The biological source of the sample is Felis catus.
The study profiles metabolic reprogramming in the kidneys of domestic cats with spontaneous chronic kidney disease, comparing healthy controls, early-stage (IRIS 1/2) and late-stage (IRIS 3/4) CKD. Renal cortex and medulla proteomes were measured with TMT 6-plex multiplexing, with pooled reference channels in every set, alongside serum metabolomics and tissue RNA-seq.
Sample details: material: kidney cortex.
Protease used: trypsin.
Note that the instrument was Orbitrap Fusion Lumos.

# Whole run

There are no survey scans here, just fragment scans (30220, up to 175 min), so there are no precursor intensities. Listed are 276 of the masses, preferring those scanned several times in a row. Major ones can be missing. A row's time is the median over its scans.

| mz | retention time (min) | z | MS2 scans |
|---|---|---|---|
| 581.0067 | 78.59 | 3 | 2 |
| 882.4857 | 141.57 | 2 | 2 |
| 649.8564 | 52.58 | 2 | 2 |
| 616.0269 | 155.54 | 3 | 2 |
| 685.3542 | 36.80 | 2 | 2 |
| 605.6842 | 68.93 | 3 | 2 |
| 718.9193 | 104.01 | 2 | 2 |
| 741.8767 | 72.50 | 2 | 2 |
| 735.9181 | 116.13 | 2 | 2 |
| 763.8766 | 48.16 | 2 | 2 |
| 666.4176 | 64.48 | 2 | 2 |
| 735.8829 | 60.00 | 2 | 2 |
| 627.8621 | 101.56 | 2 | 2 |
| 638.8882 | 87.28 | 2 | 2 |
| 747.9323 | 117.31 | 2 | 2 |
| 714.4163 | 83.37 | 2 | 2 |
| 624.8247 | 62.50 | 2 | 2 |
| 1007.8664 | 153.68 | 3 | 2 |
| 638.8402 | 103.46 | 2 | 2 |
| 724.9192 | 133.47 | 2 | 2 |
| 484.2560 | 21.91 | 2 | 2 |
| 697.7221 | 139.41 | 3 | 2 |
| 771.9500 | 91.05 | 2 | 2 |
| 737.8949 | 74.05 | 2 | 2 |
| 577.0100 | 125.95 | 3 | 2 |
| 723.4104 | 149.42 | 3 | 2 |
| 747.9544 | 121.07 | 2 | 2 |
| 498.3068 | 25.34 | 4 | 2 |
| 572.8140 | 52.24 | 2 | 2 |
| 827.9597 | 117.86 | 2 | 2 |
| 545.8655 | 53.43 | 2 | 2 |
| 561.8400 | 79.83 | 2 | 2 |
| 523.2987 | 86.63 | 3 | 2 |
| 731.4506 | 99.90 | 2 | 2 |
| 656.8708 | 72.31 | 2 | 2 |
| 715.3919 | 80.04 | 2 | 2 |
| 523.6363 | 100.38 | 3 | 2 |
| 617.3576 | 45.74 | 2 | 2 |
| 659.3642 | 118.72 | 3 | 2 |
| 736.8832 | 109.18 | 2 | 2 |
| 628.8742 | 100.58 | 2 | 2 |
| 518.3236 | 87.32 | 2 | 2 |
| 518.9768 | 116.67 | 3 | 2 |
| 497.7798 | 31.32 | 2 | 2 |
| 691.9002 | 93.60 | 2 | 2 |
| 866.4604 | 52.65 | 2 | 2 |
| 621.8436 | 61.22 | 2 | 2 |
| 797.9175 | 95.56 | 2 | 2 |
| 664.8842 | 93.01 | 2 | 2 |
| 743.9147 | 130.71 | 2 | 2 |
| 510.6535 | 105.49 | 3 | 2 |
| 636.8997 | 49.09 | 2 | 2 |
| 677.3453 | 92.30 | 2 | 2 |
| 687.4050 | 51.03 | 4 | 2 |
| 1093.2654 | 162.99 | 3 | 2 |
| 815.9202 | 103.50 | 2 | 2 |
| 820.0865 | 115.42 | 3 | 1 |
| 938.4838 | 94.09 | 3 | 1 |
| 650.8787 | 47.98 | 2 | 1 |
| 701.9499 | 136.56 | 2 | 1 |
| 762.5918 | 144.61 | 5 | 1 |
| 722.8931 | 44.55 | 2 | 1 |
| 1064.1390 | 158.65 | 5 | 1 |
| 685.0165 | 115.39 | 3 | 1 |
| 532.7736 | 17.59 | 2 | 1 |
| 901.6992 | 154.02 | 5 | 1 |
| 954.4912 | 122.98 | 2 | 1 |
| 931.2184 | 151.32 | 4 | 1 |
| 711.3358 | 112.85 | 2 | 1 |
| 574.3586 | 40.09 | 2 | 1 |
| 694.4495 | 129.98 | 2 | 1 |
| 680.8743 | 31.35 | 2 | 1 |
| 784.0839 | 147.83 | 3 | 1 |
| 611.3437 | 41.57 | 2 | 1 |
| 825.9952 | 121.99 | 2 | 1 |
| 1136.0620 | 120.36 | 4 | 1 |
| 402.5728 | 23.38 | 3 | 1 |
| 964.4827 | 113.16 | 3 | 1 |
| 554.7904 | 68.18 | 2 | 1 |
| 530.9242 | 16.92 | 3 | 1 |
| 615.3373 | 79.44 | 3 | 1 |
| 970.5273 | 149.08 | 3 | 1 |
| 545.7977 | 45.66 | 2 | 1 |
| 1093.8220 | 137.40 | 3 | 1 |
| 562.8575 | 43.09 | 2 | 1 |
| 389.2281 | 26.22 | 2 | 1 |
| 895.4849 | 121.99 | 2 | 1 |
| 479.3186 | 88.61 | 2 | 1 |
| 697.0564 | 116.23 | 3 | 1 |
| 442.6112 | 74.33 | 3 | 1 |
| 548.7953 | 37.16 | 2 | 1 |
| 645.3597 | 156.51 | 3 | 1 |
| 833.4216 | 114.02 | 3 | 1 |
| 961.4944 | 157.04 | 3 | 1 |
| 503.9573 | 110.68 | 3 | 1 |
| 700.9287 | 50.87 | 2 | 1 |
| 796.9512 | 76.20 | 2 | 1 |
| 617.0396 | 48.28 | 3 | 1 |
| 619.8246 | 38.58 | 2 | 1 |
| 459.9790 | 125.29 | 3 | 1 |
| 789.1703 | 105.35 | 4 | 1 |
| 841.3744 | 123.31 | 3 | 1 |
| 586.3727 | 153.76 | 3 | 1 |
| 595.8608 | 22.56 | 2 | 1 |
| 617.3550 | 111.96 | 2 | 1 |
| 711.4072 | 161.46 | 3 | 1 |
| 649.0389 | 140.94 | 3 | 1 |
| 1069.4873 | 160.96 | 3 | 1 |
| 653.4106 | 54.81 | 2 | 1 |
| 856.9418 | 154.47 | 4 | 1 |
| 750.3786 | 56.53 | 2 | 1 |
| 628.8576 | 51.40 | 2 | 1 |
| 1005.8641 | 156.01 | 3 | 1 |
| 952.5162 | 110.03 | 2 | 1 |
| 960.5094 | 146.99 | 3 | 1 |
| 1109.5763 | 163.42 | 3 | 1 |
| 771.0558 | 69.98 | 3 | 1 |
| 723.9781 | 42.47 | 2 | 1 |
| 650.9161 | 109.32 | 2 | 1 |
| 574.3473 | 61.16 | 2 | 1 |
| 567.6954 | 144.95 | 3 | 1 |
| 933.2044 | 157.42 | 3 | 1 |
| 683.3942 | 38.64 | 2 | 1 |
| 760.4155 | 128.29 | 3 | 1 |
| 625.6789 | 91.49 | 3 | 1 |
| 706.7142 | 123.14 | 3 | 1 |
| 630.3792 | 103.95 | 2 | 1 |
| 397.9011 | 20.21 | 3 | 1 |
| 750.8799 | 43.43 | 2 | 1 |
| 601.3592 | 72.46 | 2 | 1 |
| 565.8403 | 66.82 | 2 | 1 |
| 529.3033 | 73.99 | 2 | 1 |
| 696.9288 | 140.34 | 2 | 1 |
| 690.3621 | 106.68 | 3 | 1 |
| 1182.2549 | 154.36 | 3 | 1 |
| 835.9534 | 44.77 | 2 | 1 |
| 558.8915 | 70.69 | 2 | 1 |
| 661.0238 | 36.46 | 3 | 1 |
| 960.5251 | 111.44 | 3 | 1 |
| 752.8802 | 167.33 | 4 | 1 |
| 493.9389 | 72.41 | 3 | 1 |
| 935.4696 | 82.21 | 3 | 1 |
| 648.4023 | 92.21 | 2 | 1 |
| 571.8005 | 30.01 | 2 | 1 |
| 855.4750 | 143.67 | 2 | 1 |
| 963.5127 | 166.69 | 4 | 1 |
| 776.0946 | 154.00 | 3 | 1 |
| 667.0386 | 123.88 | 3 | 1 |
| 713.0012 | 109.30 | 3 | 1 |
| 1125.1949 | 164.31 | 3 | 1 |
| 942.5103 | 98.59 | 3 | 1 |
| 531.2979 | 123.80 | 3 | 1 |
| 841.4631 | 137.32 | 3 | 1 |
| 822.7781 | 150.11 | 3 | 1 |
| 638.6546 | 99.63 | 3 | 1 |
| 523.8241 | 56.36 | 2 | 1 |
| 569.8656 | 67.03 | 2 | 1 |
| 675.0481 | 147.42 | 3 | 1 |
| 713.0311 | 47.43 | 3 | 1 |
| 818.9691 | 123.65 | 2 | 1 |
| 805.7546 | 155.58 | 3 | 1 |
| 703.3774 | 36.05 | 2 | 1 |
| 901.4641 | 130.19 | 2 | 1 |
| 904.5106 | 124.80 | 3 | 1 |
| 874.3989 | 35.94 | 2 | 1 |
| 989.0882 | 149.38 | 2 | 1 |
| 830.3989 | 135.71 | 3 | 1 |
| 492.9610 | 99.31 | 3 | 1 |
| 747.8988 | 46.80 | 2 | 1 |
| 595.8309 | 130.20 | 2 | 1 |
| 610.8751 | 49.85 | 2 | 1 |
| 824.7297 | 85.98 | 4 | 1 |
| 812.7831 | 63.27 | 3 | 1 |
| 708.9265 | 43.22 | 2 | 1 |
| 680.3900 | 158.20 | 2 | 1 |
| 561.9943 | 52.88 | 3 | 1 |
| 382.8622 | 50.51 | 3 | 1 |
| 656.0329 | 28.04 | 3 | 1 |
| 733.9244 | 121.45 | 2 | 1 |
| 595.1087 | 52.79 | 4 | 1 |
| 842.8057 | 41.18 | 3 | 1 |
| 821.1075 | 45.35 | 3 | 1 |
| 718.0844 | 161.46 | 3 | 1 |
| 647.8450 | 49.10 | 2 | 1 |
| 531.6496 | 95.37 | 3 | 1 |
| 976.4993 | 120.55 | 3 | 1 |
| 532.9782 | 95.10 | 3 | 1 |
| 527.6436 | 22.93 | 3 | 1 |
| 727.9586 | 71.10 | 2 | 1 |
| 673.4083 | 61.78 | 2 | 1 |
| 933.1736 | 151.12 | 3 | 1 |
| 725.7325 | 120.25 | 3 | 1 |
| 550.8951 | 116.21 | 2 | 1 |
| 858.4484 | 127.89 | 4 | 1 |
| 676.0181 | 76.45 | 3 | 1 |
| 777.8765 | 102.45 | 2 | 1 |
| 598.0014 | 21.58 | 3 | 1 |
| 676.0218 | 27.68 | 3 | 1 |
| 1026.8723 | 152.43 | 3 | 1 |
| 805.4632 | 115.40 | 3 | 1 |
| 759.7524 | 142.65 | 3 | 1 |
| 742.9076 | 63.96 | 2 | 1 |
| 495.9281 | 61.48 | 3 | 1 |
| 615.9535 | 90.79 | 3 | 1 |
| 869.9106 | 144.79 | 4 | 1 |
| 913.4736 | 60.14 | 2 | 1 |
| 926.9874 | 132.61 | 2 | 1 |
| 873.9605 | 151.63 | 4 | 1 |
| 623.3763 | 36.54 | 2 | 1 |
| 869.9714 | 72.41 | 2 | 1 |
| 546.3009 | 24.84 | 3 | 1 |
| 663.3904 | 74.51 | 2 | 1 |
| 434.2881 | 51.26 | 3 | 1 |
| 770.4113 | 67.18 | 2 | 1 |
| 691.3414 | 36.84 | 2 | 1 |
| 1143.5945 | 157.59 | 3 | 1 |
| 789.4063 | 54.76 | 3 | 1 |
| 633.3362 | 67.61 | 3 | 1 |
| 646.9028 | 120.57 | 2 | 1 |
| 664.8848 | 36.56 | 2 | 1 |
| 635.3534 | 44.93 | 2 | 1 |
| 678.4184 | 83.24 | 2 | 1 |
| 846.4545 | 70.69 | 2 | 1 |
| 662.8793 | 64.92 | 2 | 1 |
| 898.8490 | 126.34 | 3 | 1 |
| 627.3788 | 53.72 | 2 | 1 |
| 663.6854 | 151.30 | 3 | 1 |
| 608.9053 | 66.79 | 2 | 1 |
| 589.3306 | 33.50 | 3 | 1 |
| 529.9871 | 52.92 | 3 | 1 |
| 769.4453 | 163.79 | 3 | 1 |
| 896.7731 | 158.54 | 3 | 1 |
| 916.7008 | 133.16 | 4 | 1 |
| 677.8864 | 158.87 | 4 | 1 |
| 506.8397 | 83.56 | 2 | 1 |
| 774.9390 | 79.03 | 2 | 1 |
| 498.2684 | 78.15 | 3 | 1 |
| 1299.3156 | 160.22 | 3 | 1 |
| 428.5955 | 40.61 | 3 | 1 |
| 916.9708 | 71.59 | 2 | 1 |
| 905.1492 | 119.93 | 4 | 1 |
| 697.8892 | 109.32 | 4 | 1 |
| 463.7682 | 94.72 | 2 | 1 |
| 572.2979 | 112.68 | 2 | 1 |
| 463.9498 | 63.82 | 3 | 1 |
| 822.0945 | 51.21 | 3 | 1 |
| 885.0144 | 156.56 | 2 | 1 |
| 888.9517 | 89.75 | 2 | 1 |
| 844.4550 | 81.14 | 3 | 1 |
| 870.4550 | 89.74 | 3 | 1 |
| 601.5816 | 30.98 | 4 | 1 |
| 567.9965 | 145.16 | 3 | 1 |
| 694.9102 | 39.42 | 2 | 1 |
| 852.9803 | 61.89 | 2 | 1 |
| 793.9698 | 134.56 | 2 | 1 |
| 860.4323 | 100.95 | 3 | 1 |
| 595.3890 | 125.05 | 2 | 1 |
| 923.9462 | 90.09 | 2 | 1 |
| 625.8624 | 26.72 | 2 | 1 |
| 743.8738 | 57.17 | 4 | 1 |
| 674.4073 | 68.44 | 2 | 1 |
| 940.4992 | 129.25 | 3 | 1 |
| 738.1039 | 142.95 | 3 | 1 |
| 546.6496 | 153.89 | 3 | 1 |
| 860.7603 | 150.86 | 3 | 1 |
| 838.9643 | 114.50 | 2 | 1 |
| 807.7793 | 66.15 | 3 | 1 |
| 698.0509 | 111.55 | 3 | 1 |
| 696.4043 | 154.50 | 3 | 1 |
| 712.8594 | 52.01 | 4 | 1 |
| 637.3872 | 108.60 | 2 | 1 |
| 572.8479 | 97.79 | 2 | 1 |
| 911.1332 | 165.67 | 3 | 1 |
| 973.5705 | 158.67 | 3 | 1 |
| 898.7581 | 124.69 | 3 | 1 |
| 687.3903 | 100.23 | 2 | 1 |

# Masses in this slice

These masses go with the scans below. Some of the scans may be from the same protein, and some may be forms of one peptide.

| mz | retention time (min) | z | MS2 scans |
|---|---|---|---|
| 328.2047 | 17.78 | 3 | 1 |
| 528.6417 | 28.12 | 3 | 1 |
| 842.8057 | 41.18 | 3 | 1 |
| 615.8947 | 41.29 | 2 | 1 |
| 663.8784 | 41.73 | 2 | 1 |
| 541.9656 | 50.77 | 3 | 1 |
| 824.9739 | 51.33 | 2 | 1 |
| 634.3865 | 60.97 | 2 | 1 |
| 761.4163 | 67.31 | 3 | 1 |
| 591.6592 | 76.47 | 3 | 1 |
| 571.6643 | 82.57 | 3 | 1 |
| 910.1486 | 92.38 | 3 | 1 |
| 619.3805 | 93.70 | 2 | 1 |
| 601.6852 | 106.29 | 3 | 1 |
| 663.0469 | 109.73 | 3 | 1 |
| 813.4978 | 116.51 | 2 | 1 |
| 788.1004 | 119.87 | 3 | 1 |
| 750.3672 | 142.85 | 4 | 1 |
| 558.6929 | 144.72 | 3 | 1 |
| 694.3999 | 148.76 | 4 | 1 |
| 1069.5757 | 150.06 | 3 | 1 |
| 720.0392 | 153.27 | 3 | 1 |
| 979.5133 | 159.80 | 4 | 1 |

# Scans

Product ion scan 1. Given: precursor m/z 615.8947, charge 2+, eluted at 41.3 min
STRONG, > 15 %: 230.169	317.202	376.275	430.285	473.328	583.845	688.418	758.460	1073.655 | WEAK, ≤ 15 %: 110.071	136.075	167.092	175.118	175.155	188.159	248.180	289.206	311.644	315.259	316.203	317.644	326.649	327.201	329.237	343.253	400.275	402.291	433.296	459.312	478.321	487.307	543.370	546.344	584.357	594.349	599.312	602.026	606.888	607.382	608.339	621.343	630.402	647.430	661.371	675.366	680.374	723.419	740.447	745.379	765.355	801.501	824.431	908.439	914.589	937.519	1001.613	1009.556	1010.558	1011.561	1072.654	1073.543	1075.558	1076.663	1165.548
Sequence: (tmt)-SIISQPK(tmt)
Est. probability: 99%
Alternative assignments: none in contention
Source protein: CCHC-type domain-containing protein (A0ABI7ZV80)
Fragment annotation: whole tag (230.169) | a1 (289.206) | b1 (317.202) | y1 (376.275) | a2 (402.291) | b2 (430.285) | y2 (473.328) | b3 (543.370) | y3-NH3 (584.357) | p-H2O(2+) (606.888) | p-NH3(2+) (607.382) | b4 (630.402) | y4 (688.418) | b5-H2O (740.447) | b5 (758.460) | y5 (801.501) | y6 (914.589)

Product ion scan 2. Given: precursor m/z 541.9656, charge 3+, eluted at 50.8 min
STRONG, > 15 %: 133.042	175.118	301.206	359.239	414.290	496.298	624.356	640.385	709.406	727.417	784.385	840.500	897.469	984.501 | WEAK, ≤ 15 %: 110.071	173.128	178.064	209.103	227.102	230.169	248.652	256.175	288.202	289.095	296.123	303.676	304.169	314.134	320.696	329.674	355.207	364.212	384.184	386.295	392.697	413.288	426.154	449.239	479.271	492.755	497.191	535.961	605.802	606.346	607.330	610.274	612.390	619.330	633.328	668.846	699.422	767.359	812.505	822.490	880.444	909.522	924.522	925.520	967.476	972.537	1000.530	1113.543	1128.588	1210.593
Sequence: (tmt)-ALPESLC(cam)QHALR
Est. probability: 99%
Alternative assignments: none in contention
Source protein: Dimethylargininase (DDAH1, A0ABI7YPM5)
Fragment annotation: immonium H (110.071) | immonium C(cam) (133.042) | y1 (175.118) | int. HA (209.103) | int. PE (227.102) | whole tag (230.169) | y4(2+) (248.652) | y2 (288.202) | int. C(cam)Q (289.095) | int. PES-H2O (296.123) | b1 (301.206) | y5-NH3(2+) (304.169) | int. PES (314.134) | y3 (359.239) | y6-NH3(2+) (384.184) | a2 (386.295) | y6(2+) (392.697) | b2 (414.290) | int. C(cam)QH (426.154) | y7(2+) (449.239) | y4-NH3 (479.271) | y8(2+) (492.755) | y4 (496.298) | int. C(cam)QHA (497.191) | p-H2O(3+) (535.961) | y10(2+) (605.802) | y5-NH3 (607.330) | a4 (612.390) | y5 (624.356) | b9(2+) (633.328) | b4 (640.385) | b10(2+) (668.846) | a5 (699.422) | b5-H2O (709.406) | b5 (727.417) | y6-NH3 (767.359) | y6 (784.385) | a6 (812.505) | b6-H2O (822.490) | b6 (840.500) | y7-NH3 (880.444) | y7 (897.469) | y8-NH3 (967.476) | a7 (972.537) | y8 (984.501) | b7 (1000.530) | y9 (1113.543) | b8 (1128.588) | y10 (1210.593)

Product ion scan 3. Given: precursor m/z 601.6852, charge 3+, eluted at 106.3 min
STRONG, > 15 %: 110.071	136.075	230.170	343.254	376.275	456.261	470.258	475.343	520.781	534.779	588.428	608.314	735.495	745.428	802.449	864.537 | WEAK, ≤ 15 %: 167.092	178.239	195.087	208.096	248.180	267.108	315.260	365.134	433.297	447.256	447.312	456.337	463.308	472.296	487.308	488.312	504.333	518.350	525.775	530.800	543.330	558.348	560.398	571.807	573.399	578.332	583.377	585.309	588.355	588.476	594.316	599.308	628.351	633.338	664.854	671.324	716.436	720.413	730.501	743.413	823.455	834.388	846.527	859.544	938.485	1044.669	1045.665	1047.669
Sequence: (tmt)-LISSDGHEFIVK(tmt)
Est. probability: 99%
Alternative assignments: none in contention
Source protein: Elongin-C (TCEB1, F8V3I9)
Fragment annotation: immonium H (110.071) | int. GH-CO (167.092) | int. GH (195.087) | whole tag (230.170) | int. HE (267.108) | a1 (315.260) | b1 (343.254) | y1 (376.275) | b2 (456.337) | b7(2+) (470.258) | y2 (475.343) | b8-H2O(2+) (525.775) | b8(2+) (534.779) | y3 (588.428) | b9-H2O(2+) (599.308) | b9(2+) (608.314) | b10(2+) (664.854) | y4 (735.495) | b5 (745.428) | b6 (802.449) | y5-H2O (846.527) | y5 (864.537)

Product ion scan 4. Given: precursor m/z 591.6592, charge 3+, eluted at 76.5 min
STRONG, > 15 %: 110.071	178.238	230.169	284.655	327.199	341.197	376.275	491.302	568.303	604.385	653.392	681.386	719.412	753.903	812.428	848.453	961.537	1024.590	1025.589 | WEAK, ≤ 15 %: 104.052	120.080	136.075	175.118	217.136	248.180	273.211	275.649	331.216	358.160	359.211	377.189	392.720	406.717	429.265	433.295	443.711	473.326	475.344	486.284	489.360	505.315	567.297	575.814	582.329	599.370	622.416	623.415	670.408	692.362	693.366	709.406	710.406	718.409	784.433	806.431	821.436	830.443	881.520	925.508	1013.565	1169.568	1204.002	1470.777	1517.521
Sequence: (tmt)-HSNLMLEDLDK(tmt)
Est. probability: 99%
Alternative assignments: none in contention
Source protein: FERM domain-containing protein (EPB41L2, A0ABI7X4X9)
Fragment annotation: immonium M (104.052) | immonium H (110.071) | whole tag (230.169) | b3-H2O(2+) (275.649) | b3(2+) (284.655) | b4(2+) (341.197) | int. LED (358.160) | y1 (376.275) | b5(2+) (406.717) | y2 (491.302) | b3 (568.303) | y3 (604.385) | a4 (653.392) | b4 (681.386) | y4 (719.412) | a5 (784.433) | b5 (812.428) | y5-H2O (830.443) | y5 (848.453) | b6 (925.508) | y6 (961.537)

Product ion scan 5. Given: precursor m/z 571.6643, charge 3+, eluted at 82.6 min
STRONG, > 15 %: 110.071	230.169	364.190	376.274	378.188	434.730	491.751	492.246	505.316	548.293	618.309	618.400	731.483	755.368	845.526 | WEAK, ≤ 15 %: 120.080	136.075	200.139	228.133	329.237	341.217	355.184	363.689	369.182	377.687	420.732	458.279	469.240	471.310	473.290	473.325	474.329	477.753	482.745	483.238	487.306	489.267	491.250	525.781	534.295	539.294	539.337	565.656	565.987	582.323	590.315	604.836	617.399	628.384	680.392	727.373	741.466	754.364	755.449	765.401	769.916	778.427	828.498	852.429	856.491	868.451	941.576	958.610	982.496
Sequence: (tmt)-VC(cam)EHLNLLEK(tmt)
Est. probability: 99%
Alternative assignments: none in contention
Source protein: FERM domain-containing protein (EPB41L2, A0ABI7X4X9)
Fragment annotation: immonium H (110.071) | int. LN-CO (200.139) | int. LN (228.133) | whole tag (230.169) | b1 (329.237) | int. LNL (341.217) | b4-H2O(2+) (369.182) | y1 (376.274) | b4(2+) (378.188) | b5(2+) (434.730) | b6-H2O(2+) (482.745) | b6-NH3(2+) (483.238) | y2-H2O (487.306) | b2 (489.267) | b6(2+) (491.751) | y2 (505.316) | y7-H2O(2+) (539.337) | b7(2+) (548.293) | p-H2O(3+) (565.656) | p-NH3(3+) (565.987) | a3 (590.315) | b8(2+) (604.836) | b3 (618.309) | y3 (618.400) | a4 (727.373) | y4 (731.483) | b4 (755.368) | y5-NH3 (828.498) | y5 (845.526) | b5 (868.451) | y6-NH3 (941.576) | y6 (958.610) | b6 (982.496)

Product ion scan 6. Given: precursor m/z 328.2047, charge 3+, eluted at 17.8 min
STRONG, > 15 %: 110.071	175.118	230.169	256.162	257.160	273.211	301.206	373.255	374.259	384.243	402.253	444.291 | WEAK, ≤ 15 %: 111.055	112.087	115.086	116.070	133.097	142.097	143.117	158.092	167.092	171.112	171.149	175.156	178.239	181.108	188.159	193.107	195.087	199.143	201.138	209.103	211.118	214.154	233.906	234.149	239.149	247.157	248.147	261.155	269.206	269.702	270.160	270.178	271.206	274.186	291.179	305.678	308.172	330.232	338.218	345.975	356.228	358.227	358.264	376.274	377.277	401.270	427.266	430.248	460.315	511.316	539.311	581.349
Sequence: (tmt)-ATHAVVR
Est. probability: 99%
Alternative assignments: none in contention
Source protein: Dimethylargininase (DDAH1, A0ABI7YPM5)
Fragment annotation: immonium H (110.071) | immonium R-NH3 (112.087) | int. AV-CO (143.117) | y1-NH3 (158.092) | int. AV (171.112) | int. VV-CO (171.149) | y1 (175.118) | int. HA-CO (181.108) | int. VV (199.143) | int. HA (209.103) | whole tag (230.169) | y2-NH3 (257.160) | b3-H2O(2+) (261.155) | b3(2+) (270.160) | a1 (273.211) | y2 (274.186) | y5(2+) (291.179) | b1 (301.206) | b4(2+) (305.678) | int. HAV (308.172) | y3-NH3 (356.228) | y3 (373.255) | a2 (374.259) | b2-H2O (384.243) | b2 (402.253) | y4-NH3 (427.266) | y4 (444.291) | a3 (511.316) | b3 (539.311) | y5 (581.349)

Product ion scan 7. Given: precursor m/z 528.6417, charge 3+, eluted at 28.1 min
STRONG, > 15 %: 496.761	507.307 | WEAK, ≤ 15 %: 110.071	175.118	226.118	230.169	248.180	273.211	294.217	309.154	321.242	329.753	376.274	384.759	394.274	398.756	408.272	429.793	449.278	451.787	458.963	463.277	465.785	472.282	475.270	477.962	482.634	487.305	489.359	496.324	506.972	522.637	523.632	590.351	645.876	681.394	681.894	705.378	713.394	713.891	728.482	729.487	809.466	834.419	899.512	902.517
Sequence: (tmt)-K(tmt)EVDM(ox)MK(tmt)
Est. probability: 80%
Alternative assignments: (tmt)-K(tmt)EVDMM(ox)K(tmt) (20%)
Source protein: Dimethylargininase (DDAH1, A0ABI7YPM5)
Fragment annotation for the first candidate: whole tag (230.169) | b1(2+) (294.217) | y1 (376.274) | b3(2+) (408.272) | b4(2+) (465.785) | p-CH4SO(3+) (507.307) | p-H2O(3+) (522.637) | y3-CH4SO (590.351) | y4-CH4SO (705.378)

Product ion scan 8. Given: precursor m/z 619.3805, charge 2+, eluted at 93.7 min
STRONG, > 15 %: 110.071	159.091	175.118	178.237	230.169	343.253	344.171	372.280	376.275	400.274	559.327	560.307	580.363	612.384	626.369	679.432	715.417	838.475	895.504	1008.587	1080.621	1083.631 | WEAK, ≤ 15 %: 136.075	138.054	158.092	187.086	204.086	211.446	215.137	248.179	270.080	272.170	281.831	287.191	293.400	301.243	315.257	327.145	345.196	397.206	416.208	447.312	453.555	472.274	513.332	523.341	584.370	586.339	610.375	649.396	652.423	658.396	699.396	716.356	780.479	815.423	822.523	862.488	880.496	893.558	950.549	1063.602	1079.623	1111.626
Sequence: (tmt)-ITDVGFK(tmt)
Est. probability: 95%
Alternative assignments: none in contention
Source protein: MOB kinase activator 2 (MOB2, A0ABI7W6Y9)
Fragment annotation: whole tag (230.169) | a1 (315.257) | b1 (343.253) | y1 (376.275) | y2 (523.341) | b3 (559.327) | y3 (580.363) | p-H2O(2+) (610.375) | b4 (658.396) | y4 (679.432) | b5 (715.417) | b6 (862.488) | y6 (895.504)

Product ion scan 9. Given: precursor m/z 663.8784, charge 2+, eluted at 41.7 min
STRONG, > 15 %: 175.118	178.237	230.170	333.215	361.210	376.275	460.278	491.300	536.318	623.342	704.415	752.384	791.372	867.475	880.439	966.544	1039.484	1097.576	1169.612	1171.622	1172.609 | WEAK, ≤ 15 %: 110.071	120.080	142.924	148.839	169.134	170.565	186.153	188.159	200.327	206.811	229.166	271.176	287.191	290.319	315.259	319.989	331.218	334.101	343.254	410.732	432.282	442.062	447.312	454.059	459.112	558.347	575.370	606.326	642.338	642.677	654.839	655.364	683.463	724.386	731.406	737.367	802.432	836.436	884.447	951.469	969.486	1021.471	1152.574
Sequence: (tmt)-MVYEQAK(tmt)
Est. probability: 99%
Alternative assignments: none in contention
Source protein: PH domain-containing protein (NIBAN2, A0ABI7ZUD5)
Fragment annotation: whole tag (230.170) | a1 (333.215) | b1 (361.210) | y1 (376.275) | a2 (432.282) | y2 (447.312) | b2 (460.278) | y3-NH3 (558.347) | y3 (575.370) | b3 (623.342) | p-NH3(2+) (655.364) | y4 (704.415) | a4 (724.386) | b4 (752.384) | y5 (867.475) | b5 (880.439) | y6 (966.544)

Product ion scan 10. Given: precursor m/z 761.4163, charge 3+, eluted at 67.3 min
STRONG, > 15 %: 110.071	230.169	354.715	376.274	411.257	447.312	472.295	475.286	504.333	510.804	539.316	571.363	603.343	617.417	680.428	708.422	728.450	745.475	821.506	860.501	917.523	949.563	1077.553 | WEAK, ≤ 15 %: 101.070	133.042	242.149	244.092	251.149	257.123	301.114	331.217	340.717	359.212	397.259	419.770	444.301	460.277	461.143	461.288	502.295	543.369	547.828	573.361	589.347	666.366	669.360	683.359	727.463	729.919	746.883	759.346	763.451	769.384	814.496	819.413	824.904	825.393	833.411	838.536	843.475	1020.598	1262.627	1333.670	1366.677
Sequence: (tmt)-EIVHLQAGQC(cam)GN(deam)QIGAK(tmt)
Est. probability: 50%
Alternative assignments: (tmt)-EIVHIQAGQC(cam)GN(deam)QIGAK(tmt) (50%)
Source protein: Tubulin beta chain (TUBB4B, A0ABI8AL25)
Fragment annotation for the first candidate: immonium Q (101.070) | immonium H (110.071) | immonium C(cam) (133.042) | whole tag (230.169) | int. LQ (242.149) | int. N(deam)Q (244.092) | int. HL (251.149) | int. QAG (257.123) | int. GN(deam)Q (301.114) | a1 (331.217) | b4(2+) (354.715) | b1 (359.212) | y1 (376.274) | b5(2+) (411.257) | a2 (444.301) | y2 (447.312) | int. QC(cam)GN(deam) (461.143) | b2 (472.295) | b6(2+) (475.286) | b7-NH3(2+) (502.295) | y3 (504.333) | b7(2+) (510.804) | b8(2+) (539.316) | a3 (543.369) | b3 (571.363) | b9(2+) (603.343) | y4 (617.417) | a4 (680.428) | b10(2+) (683.359) | b4 (708.422) | y5-NH3 (728.450) | y5 (745.475) | b12(2+) (769.384) | b5 (821.506) | b13-NH3(2+) (824.904) | b13(2+) (833.411) | y6-NH3 (843.475) | y6 (860.501) | y7 (917.523) | b6 (949.563) | b7 (1020.598) | y8 (1077.553) | y10 (1262.627) | y11 (1333.670)

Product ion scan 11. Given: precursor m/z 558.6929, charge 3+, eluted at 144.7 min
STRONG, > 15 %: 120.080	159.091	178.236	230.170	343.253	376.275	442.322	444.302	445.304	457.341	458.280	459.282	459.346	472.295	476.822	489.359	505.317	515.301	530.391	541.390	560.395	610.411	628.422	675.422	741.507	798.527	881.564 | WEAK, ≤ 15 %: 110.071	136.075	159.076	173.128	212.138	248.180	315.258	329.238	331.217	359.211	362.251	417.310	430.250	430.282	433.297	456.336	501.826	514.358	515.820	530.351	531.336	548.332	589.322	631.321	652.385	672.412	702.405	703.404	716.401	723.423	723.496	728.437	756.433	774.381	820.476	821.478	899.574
Sequence: (tmt)-LVVSLGTVDALK(tmt) via the M+1 peak
Est. probability: 99%
Alternative assignments: none in contention
Source protein: Cytochrome P450 family 20 subfamily A member 1 (CYP20A1, A0ABI7ZVH4)
Fragment annotation: whole tag (230.170) | a1 (315.258) | b1 (343.253) | y1 (376.275) | b2 (442.322) | y2 (489.359) | b3 (541.390) | y3 (560.395) | b4-H2O (610.411) | b4 (628.422) | y4 (675.422) | b5-H2O (723.496) | b5 (741.507) | b6 (798.527) | b7-H2O (881.564) | b7 (899.574)

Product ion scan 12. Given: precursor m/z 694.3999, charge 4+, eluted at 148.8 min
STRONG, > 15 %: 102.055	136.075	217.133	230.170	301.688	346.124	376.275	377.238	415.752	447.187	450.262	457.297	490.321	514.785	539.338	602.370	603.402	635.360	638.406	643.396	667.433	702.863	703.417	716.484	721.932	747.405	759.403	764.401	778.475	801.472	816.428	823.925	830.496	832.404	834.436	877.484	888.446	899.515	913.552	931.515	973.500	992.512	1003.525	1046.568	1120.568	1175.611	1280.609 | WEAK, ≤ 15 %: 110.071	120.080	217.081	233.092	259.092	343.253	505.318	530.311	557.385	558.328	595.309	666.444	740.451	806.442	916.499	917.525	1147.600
Sequence: (tmt)-LYEEIDQVLGK(tmt)DPITPEK(tmt)
Est. probability: 99%
Alternative assignments: none in contention
Source protein: Cytochrome P450 family 20 subfamily A member 1 (CYP20A1, A0ABI7ZVH4)
Fragment annotation: immonium E (102.055) | immonium Y (136.075) | whole tag (230.170) | y3(2+) (301.688) | b1 (343.253) | y1 (376.275) | y2 (505.318) | int. GK(tmt)D (530.311) | y3 (602.370) | b3 (635.360) | int. LGK(tmt)D (643.396) | y4 (703.417) | y9(2+) (721.932) | b4 (764.401) | y10(2+) (778.475) | b5 (877.484) | y6 (913.552) | b12(2+) (931.515) | b6 (992.512) | b7 (1120.568)

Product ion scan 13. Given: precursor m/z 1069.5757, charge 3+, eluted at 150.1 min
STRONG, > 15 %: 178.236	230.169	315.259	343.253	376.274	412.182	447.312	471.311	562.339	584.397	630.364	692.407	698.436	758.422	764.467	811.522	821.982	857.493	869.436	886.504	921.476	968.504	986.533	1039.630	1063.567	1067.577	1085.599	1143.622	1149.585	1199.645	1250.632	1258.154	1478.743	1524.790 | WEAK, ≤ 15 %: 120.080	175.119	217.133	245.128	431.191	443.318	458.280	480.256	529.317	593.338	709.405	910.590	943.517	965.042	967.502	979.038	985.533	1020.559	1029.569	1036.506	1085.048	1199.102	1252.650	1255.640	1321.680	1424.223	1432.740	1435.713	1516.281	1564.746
Sequence: (tmt)-LQLNLVEMK(tmt)DENATLDGGDVLFTGR
Est. probability: 99%
Alternative assignments: none in contention
Source protein: Dimethylargininase (DDAH1, A0ABI7YPM5)
Fragment annotation: immonium F (120.080) | y1 (175.119) | whole tag (230.169) | a1 (315.259) | b1 (343.253) | a2 (443.318) | b2 (471.311) | y4 (480.256) | b3 (584.397) | y5 (593.338) | y6 (692.407) | b4 (698.436) | b9(2+) (764.467) | b5 (811.522) | b10(2+) (821.982) | b11(2+) (886.504) | b6 (910.590) | y9 (921.476) | b12(2+) (943.517) | b13(2+) (979.038) | b14-H2O(2+) (1020.559) | b14(2+) (1029.569) | y10 (1036.506) | b7 (1039.630) | p-H2O(3+) (1063.567) | b16(2+) (1143.622) | y11 (1149.585) | y12 (1250.632) | b19(2+) (1258.154) | y13 (1321.680) | y24-NH3(2+) (1424.223) | y24(2+) (1432.740) | y14 (1435.713) | y15 (1564.746)
Apparently also in the isolation window: (tmt)-IDATQVEVNPFGETPEGQVVC(cam)FDAK(tmt)/3 at m/z 1070.21, with y1 (376.274) | y2 (447.312) | b2 (458.280) | b3 (529.317) | y3 (562.339) | b4 (630.364) | y4 (709.405) | b5 (758.422) | b6 (857.493) | y5 (869.436) | y6 (968.504) | b7 (986.533) | y7 (1067.577) | b8 (1085.599) | b9 (1199.645) | y9 (1252.650) | y11 (1478.743)

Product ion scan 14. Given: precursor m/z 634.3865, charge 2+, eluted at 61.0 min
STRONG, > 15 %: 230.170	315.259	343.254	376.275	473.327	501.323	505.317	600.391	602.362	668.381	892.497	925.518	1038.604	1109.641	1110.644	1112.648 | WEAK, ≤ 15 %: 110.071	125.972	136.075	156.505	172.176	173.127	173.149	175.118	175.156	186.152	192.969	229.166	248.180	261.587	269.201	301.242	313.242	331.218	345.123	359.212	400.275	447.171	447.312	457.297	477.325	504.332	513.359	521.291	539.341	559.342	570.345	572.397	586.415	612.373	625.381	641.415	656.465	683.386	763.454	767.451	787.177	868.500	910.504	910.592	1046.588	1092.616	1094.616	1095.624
Sequence: (tmt)-LGTVYEK(tmt)
Est. probability: 99%
Alternative assignments: none in contention
Source protein: Heat shock protein family A (Hsp70) member 4 like (HSPA4L, A0ABI7XGG8)
Fragment annotation: immonium Y (136.075) | whole tag (230.170) | a1 (315.259) | b1 (343.254) | y1 (376.275) | b2 (400.275) | a3 (473.327) | b3 (501.323) | y2 (505.317) | a4 (572.397) | b4 (600.391) | p-H2O(2+) (625.381) | y3 (668.381) | b5 (763.454) | y4 (767.451) | y5 (868.500) | b6 (892.497) | y6 (925.518)

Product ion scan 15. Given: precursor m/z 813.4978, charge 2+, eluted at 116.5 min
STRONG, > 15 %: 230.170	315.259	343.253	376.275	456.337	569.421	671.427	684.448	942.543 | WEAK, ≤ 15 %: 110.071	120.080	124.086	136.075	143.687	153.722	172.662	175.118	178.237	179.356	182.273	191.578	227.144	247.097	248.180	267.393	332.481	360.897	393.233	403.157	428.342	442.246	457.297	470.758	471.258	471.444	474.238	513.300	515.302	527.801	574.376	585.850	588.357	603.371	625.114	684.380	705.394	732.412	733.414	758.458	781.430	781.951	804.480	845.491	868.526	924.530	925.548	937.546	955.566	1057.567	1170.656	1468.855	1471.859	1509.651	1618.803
Sequence: (tmt)-LLLDPSSPPTK(tmt)
Est. probability: 99%
Alternative assignments: none in contention
Source protein: Ragulator complex protein LAMTOR1 (LAMTOR1, A0ABI8A7S9)
Fragment annotation: whole tag (230.170) | a1 (315.259) | b1 (343.253) | y1 (376.275) | a2 (428.342) | b2 (456.337) | b3 (569.421) | y3 (574.376) | y4 (671.427) | b4 (684.448) | y5 (758.458) | y6 (845.491) | b6 (868.526) | y7-H2O (924.530) | b7-H2O (937.546) | y7 (942.543) | b7 (955.566) | y8 (1057.567) | y9 (1170.656)

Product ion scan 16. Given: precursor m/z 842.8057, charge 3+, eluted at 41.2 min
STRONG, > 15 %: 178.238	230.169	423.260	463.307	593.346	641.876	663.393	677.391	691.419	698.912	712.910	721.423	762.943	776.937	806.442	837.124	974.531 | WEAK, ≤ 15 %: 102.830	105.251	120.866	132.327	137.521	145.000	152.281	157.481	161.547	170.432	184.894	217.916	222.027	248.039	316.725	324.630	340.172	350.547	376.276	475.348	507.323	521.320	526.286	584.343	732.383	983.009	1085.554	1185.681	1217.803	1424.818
Sequence: (tmt)-EEK(tmt)PVSGPAAQPADEVSK(tmt)
Est. probability: 99%
Alternative assignments: none in contention
Source protein: FERM domain-containing protein (EPB41L2, A0ABI7X4X9)
Fragment annotation: whole tag (230.169) | y1 (376.276) | b3(2+) (423.260) | y2 (463.307) | b5(2+) (521.320) | b7-H2O(2+) (584.343) | b7(2+) (593.346) | b8(2+) (641.876) | b9(2+) (677.391) | y4 (691.419) | b10(2+) (712.910) | b11(2+) (776.937) | y5 (806.442) | p-NH3(3+) (837.124) | y7 (974.531) | b15(2+) (983.009) | y8-NH3 (1085.554) | b7 (1185.681) | b10 (1424.818)

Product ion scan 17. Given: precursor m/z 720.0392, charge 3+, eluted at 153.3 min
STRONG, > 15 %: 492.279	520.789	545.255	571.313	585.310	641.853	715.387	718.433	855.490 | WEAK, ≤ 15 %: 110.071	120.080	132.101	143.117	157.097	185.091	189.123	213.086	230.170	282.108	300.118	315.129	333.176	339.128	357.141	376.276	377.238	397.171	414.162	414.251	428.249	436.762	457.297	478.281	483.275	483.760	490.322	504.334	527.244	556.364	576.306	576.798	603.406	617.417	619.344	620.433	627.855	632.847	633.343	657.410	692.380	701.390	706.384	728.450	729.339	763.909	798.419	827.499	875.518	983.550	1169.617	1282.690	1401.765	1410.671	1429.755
Sequence: (tmt)-FLLDHQGELFPSPDSGGL
Est. probability: 99%
Alternative assignments: none in contention
Source protein: Rho GTPase activating protein 1 (ARHGAP1, A0ABI7XR39)
Fragment annotation: immonium H (110.071) | immonium F (120.080) | y1 (132.101) | int. PS-CO (157.097) | int. PS (185.091) | y2 (189.123) | int. PD (213.086) | whole tag (230.170) | int. SPD-H2O (282.108) | int. SPD (300.118) | int. QGE (315.129) | y4 (333.176) | int. PDSG (357.141) | b1 (377.238) | int. PSPD (397.171) | int. PDSGG (414.162) | b5(2+) (428.249) | b6-H2O(2+) (483.275) | b6-NH3(2+) (483.760) | b2 (490.322) | b6(2+) (492.279) | b7(2+) (520.789) | y6-H2O (527.244) | y6 (545.255) | b8-H2O(2+) (576.306) | b8-NH3(2+) (576.798) | b8(2+) (585.310) | b3 (603.406) | b9-H2O(2+) (632.847) | b9-NH3(2+) (633.343) | b9(2+) (641.853) | b10-H2O(2+) (706.384) | b10(2+) (715.387) | b4 (718.433) | y8 (729.339) | b11(2+) (763.909) | b12-H2O(2+) (798.419) | a5 (827.499) | b5 (855.490) | b6 (983.550) | b8 (1169.617) | b9 (1282.690) | a10 (1401.765) | b10 (1429.755)

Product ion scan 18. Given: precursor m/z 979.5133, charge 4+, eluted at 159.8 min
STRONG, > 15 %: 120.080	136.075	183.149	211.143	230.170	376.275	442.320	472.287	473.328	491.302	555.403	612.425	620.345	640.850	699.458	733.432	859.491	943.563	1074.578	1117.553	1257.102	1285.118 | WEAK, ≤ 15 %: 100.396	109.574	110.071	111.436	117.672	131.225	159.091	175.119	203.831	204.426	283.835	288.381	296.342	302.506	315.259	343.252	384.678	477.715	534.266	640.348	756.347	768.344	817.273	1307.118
Sequence: (tmt)-LVIGSC(cam)SQPSDSWDK(tmt)DYDTFVLPLLEDK(tmt)
Est. probability: 99%
Alternative assignments: none in contention
Source protein: Twinfilin-1 (TWF1, A0ABI7XZJ4)
Fragment annotation: immonium F (120.080) | immonium Y (136.075) | immonium W (159.091) | int. LP-CO (183.149) | int. LP (211.143) | whole tag (230.170) | a1 (315.259) | b1 (343.252) | y1 (376.275) | b2 (442.320) | y6(2+) (472.287) | y2 (491.302) | b3 (555.403) | b4 (612.425) | y3 (620.345) | b5 (699.458) | y4 (733.432) | b6 (859.491) | y6 (943.563) | b8 (1074.578) | b16(2+) (1117.553) | b19(2+) (1307.118)

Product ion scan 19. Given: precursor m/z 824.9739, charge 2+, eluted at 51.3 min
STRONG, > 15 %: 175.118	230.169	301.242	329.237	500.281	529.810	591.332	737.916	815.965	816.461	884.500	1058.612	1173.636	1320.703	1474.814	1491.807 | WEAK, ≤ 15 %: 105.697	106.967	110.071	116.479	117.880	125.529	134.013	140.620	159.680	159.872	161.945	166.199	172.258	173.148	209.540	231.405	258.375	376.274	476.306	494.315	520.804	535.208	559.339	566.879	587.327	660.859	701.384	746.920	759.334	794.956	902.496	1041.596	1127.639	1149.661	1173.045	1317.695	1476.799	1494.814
Sequence: unassigned

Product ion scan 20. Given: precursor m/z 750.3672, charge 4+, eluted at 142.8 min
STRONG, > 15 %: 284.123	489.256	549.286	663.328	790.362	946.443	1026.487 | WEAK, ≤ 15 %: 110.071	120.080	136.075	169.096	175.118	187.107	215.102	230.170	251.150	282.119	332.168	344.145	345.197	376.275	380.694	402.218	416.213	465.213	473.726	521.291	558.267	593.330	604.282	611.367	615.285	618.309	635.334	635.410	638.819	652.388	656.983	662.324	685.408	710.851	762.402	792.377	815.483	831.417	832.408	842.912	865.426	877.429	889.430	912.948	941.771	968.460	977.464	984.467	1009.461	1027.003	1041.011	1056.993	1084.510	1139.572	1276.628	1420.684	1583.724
Sequence: (tmt)-DGFNPADVEAGLYGSHLHVWDWQR
Est. probability: 99%
Alternative assignments: none in contention
Source protein: Methanethiol oxidase (SELENBP1, A0ABI7Z859)
Fragment annotation: immonium H (110.071) | immonium F (120.080) | immonium Y (136.075) | int. PA (169.096) | y1 (175.118) | int. DV-CO (187.107) | int. DV (215.102) | whole tag (230.170) | int. HL (251.150) | int. GSH (282.119) | int. PAD (284.123) | int. DVE (344.145) | b1 (345.197) | b2 (402.218) | y3 (489.256) | a3 (521.291) | b3 (549.286) | y4 (604.282) | a4 (635.334) | y9(2+) (638.819) | b4 (663.328) | y11(2+) (710.851) | y5 (790.362) | y12(2+) (792.377) | b6 (831.417) | y14(2+) (877.429) | y6 (889.430) | y15(2+) (912.948) | b7 (946.443) | y16-H2O(2+) (968.460) | y16(2+) (977.464) | y7-NH3 (1009.461) | y7 (1026.487) | y17(2+) (1027.003) | y18(2+) (1084.510) | y8 (1139.572) | y9 (1276.628) | y11 (1420.684)

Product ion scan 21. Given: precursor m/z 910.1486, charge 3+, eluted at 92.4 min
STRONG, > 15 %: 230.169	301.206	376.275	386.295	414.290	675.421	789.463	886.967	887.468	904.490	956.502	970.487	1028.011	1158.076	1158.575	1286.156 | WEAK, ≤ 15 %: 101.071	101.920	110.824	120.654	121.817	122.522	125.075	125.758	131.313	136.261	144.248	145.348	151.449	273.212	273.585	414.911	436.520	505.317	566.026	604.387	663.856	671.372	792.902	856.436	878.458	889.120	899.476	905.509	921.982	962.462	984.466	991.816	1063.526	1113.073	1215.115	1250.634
Sequence: no peptide assigned

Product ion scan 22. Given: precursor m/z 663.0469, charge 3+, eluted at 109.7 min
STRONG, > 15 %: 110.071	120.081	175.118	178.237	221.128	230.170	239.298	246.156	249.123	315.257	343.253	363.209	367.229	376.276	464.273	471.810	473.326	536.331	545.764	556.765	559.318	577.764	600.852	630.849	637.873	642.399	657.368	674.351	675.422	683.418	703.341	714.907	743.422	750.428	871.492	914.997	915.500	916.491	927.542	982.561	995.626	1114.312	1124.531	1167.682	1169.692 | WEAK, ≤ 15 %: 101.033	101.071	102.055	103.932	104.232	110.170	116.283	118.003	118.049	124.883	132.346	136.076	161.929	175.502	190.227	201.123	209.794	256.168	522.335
Sequence: (tmt)-K(tmt)NLQEEIDALEAR
Est. probability: 99%
Alternative assignments: none in contention
Source protein: Prefoldin subunit 4 (PFDN4, A0ABI7WDZ5)
Fragment annotation: immonium Q (101.071) | immonium E (102.055) | y1 (175.118) | whole tag (230.170) | y2 (246.156) | b4(2+) (471.810) | b5(2+) (536.331) | y5 (559.318) | b6(2+) (600.852) | p-NH3(3+) (657.368) | y6 (674.351) | b8(2+) (714.907) | b9(2+) (750.428) | b11(2+) (871.492)

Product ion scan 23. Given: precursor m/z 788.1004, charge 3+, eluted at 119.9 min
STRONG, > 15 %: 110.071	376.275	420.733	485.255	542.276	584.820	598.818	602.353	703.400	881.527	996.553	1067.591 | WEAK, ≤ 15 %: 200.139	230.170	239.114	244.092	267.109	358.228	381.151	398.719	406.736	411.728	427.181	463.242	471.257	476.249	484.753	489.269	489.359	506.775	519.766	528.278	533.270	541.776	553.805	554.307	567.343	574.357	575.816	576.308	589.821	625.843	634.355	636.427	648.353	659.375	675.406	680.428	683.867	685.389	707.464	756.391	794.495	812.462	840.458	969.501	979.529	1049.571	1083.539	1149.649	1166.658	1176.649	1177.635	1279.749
Sequence: unknown

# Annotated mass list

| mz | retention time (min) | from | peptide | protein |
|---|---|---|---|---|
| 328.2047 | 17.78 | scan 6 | (tmt)-ATHAVVR | DDAH1 |
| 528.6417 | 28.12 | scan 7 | (tmt)-K(tmt)EVDM(ox)MK(tmt) (site uncertain) | DDAH1 |
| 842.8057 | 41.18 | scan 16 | (tmt)-EEK(tmt)PVSGPAAQPADEVSK(tmt) | EPB41L2 |
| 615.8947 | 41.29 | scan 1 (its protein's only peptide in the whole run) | (tmt)-SIISQPK(tmt) | CCHC-type domain-containing protein (A0ABI7ZV80) (rests on one peptide) |
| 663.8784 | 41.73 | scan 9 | (tmt)-MVYEQAK(tmt) | NIBAN2 |
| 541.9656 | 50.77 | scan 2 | (tmt)-ALPESLC(cam)QHALR | DDAH1 |
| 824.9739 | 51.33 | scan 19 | unknown | - |
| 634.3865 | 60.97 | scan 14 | (tmt)-LGTVYEK(tmt) | HSPA4L |
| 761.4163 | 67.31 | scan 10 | (tmt)-EIVHLQAGQC(cam)GN(deam)QIGAK(tmt) (I or L uncertain) | TUBB4B |
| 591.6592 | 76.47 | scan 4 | (tmt)-HSNLMLEDLDK(tmt) | EPB41L2 |
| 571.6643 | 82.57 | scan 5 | (tmt)-VC(cam)EHLNLLEK(tmt) | EPB41L2 |
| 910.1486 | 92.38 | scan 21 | unknown | - |
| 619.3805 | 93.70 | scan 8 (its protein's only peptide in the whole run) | (tmt)-ITDVGFK(tmt) | MOB2 (rests on one peptide) |
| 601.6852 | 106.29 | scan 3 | (tmt)-LISSDGHEFIVK(tmt) | TCEB1 |
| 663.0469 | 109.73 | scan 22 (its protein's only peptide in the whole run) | (tmt)-K(tmt)NLQEEIDALEAR | PFDN4 (rests on one peptide) |
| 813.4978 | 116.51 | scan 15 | (tmt)-LLLDPSSPPTK(tmt) | LAMTOR1 |
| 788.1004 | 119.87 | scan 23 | unknown | - |
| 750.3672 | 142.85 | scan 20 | (tmt)-DGFNPADVEAGLYGSHLHVWDWQR | SELENBP1 |
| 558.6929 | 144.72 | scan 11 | (tmt)-LVVSLGTVDALK(tmt) via the M+1 peak | CYP20A1 |
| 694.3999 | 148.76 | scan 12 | (tmt)-LYEEIDQVLGK(tmt)DPITPEK(tmt) | CYP20A1 |
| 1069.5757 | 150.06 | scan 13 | (tmt)-LQLNLVEMK(tmt)DENATLDGGDVLFTGR | DDAH1 |
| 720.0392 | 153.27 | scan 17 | (tmt)-FLLDHQGELFPSPDSGGL | ARHGAP1 |
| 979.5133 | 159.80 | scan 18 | (tmt)-LVIGSC(cam)SQPSDSWDK(tmt)DYDTFVLPLLEDK(tmt) | TWF1 |

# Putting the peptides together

- Scans 2, 6, 7 and 13: 4 peptides of Dimethylargininase (DDAH1, A0ABI7YPM5). These scans cover residues 13-31, 100-106 and 112-136 of its 374 residues.
- Scans 4, 5 and 16: 3 peptides of FERM domain-containing protein (EPB41L2, A0ABI7X4X9). These scans cover residues 147-164, 238-247 and 617-627 of its 1049 residues.
- Scans 11 and 12: 2 peptides of Cytochrome P450 family 20 subfamily A member 1 (CYP20A1, A0ABI7ZVH4). These scans cover residues 77-88 and 308-325 of its 468 residues.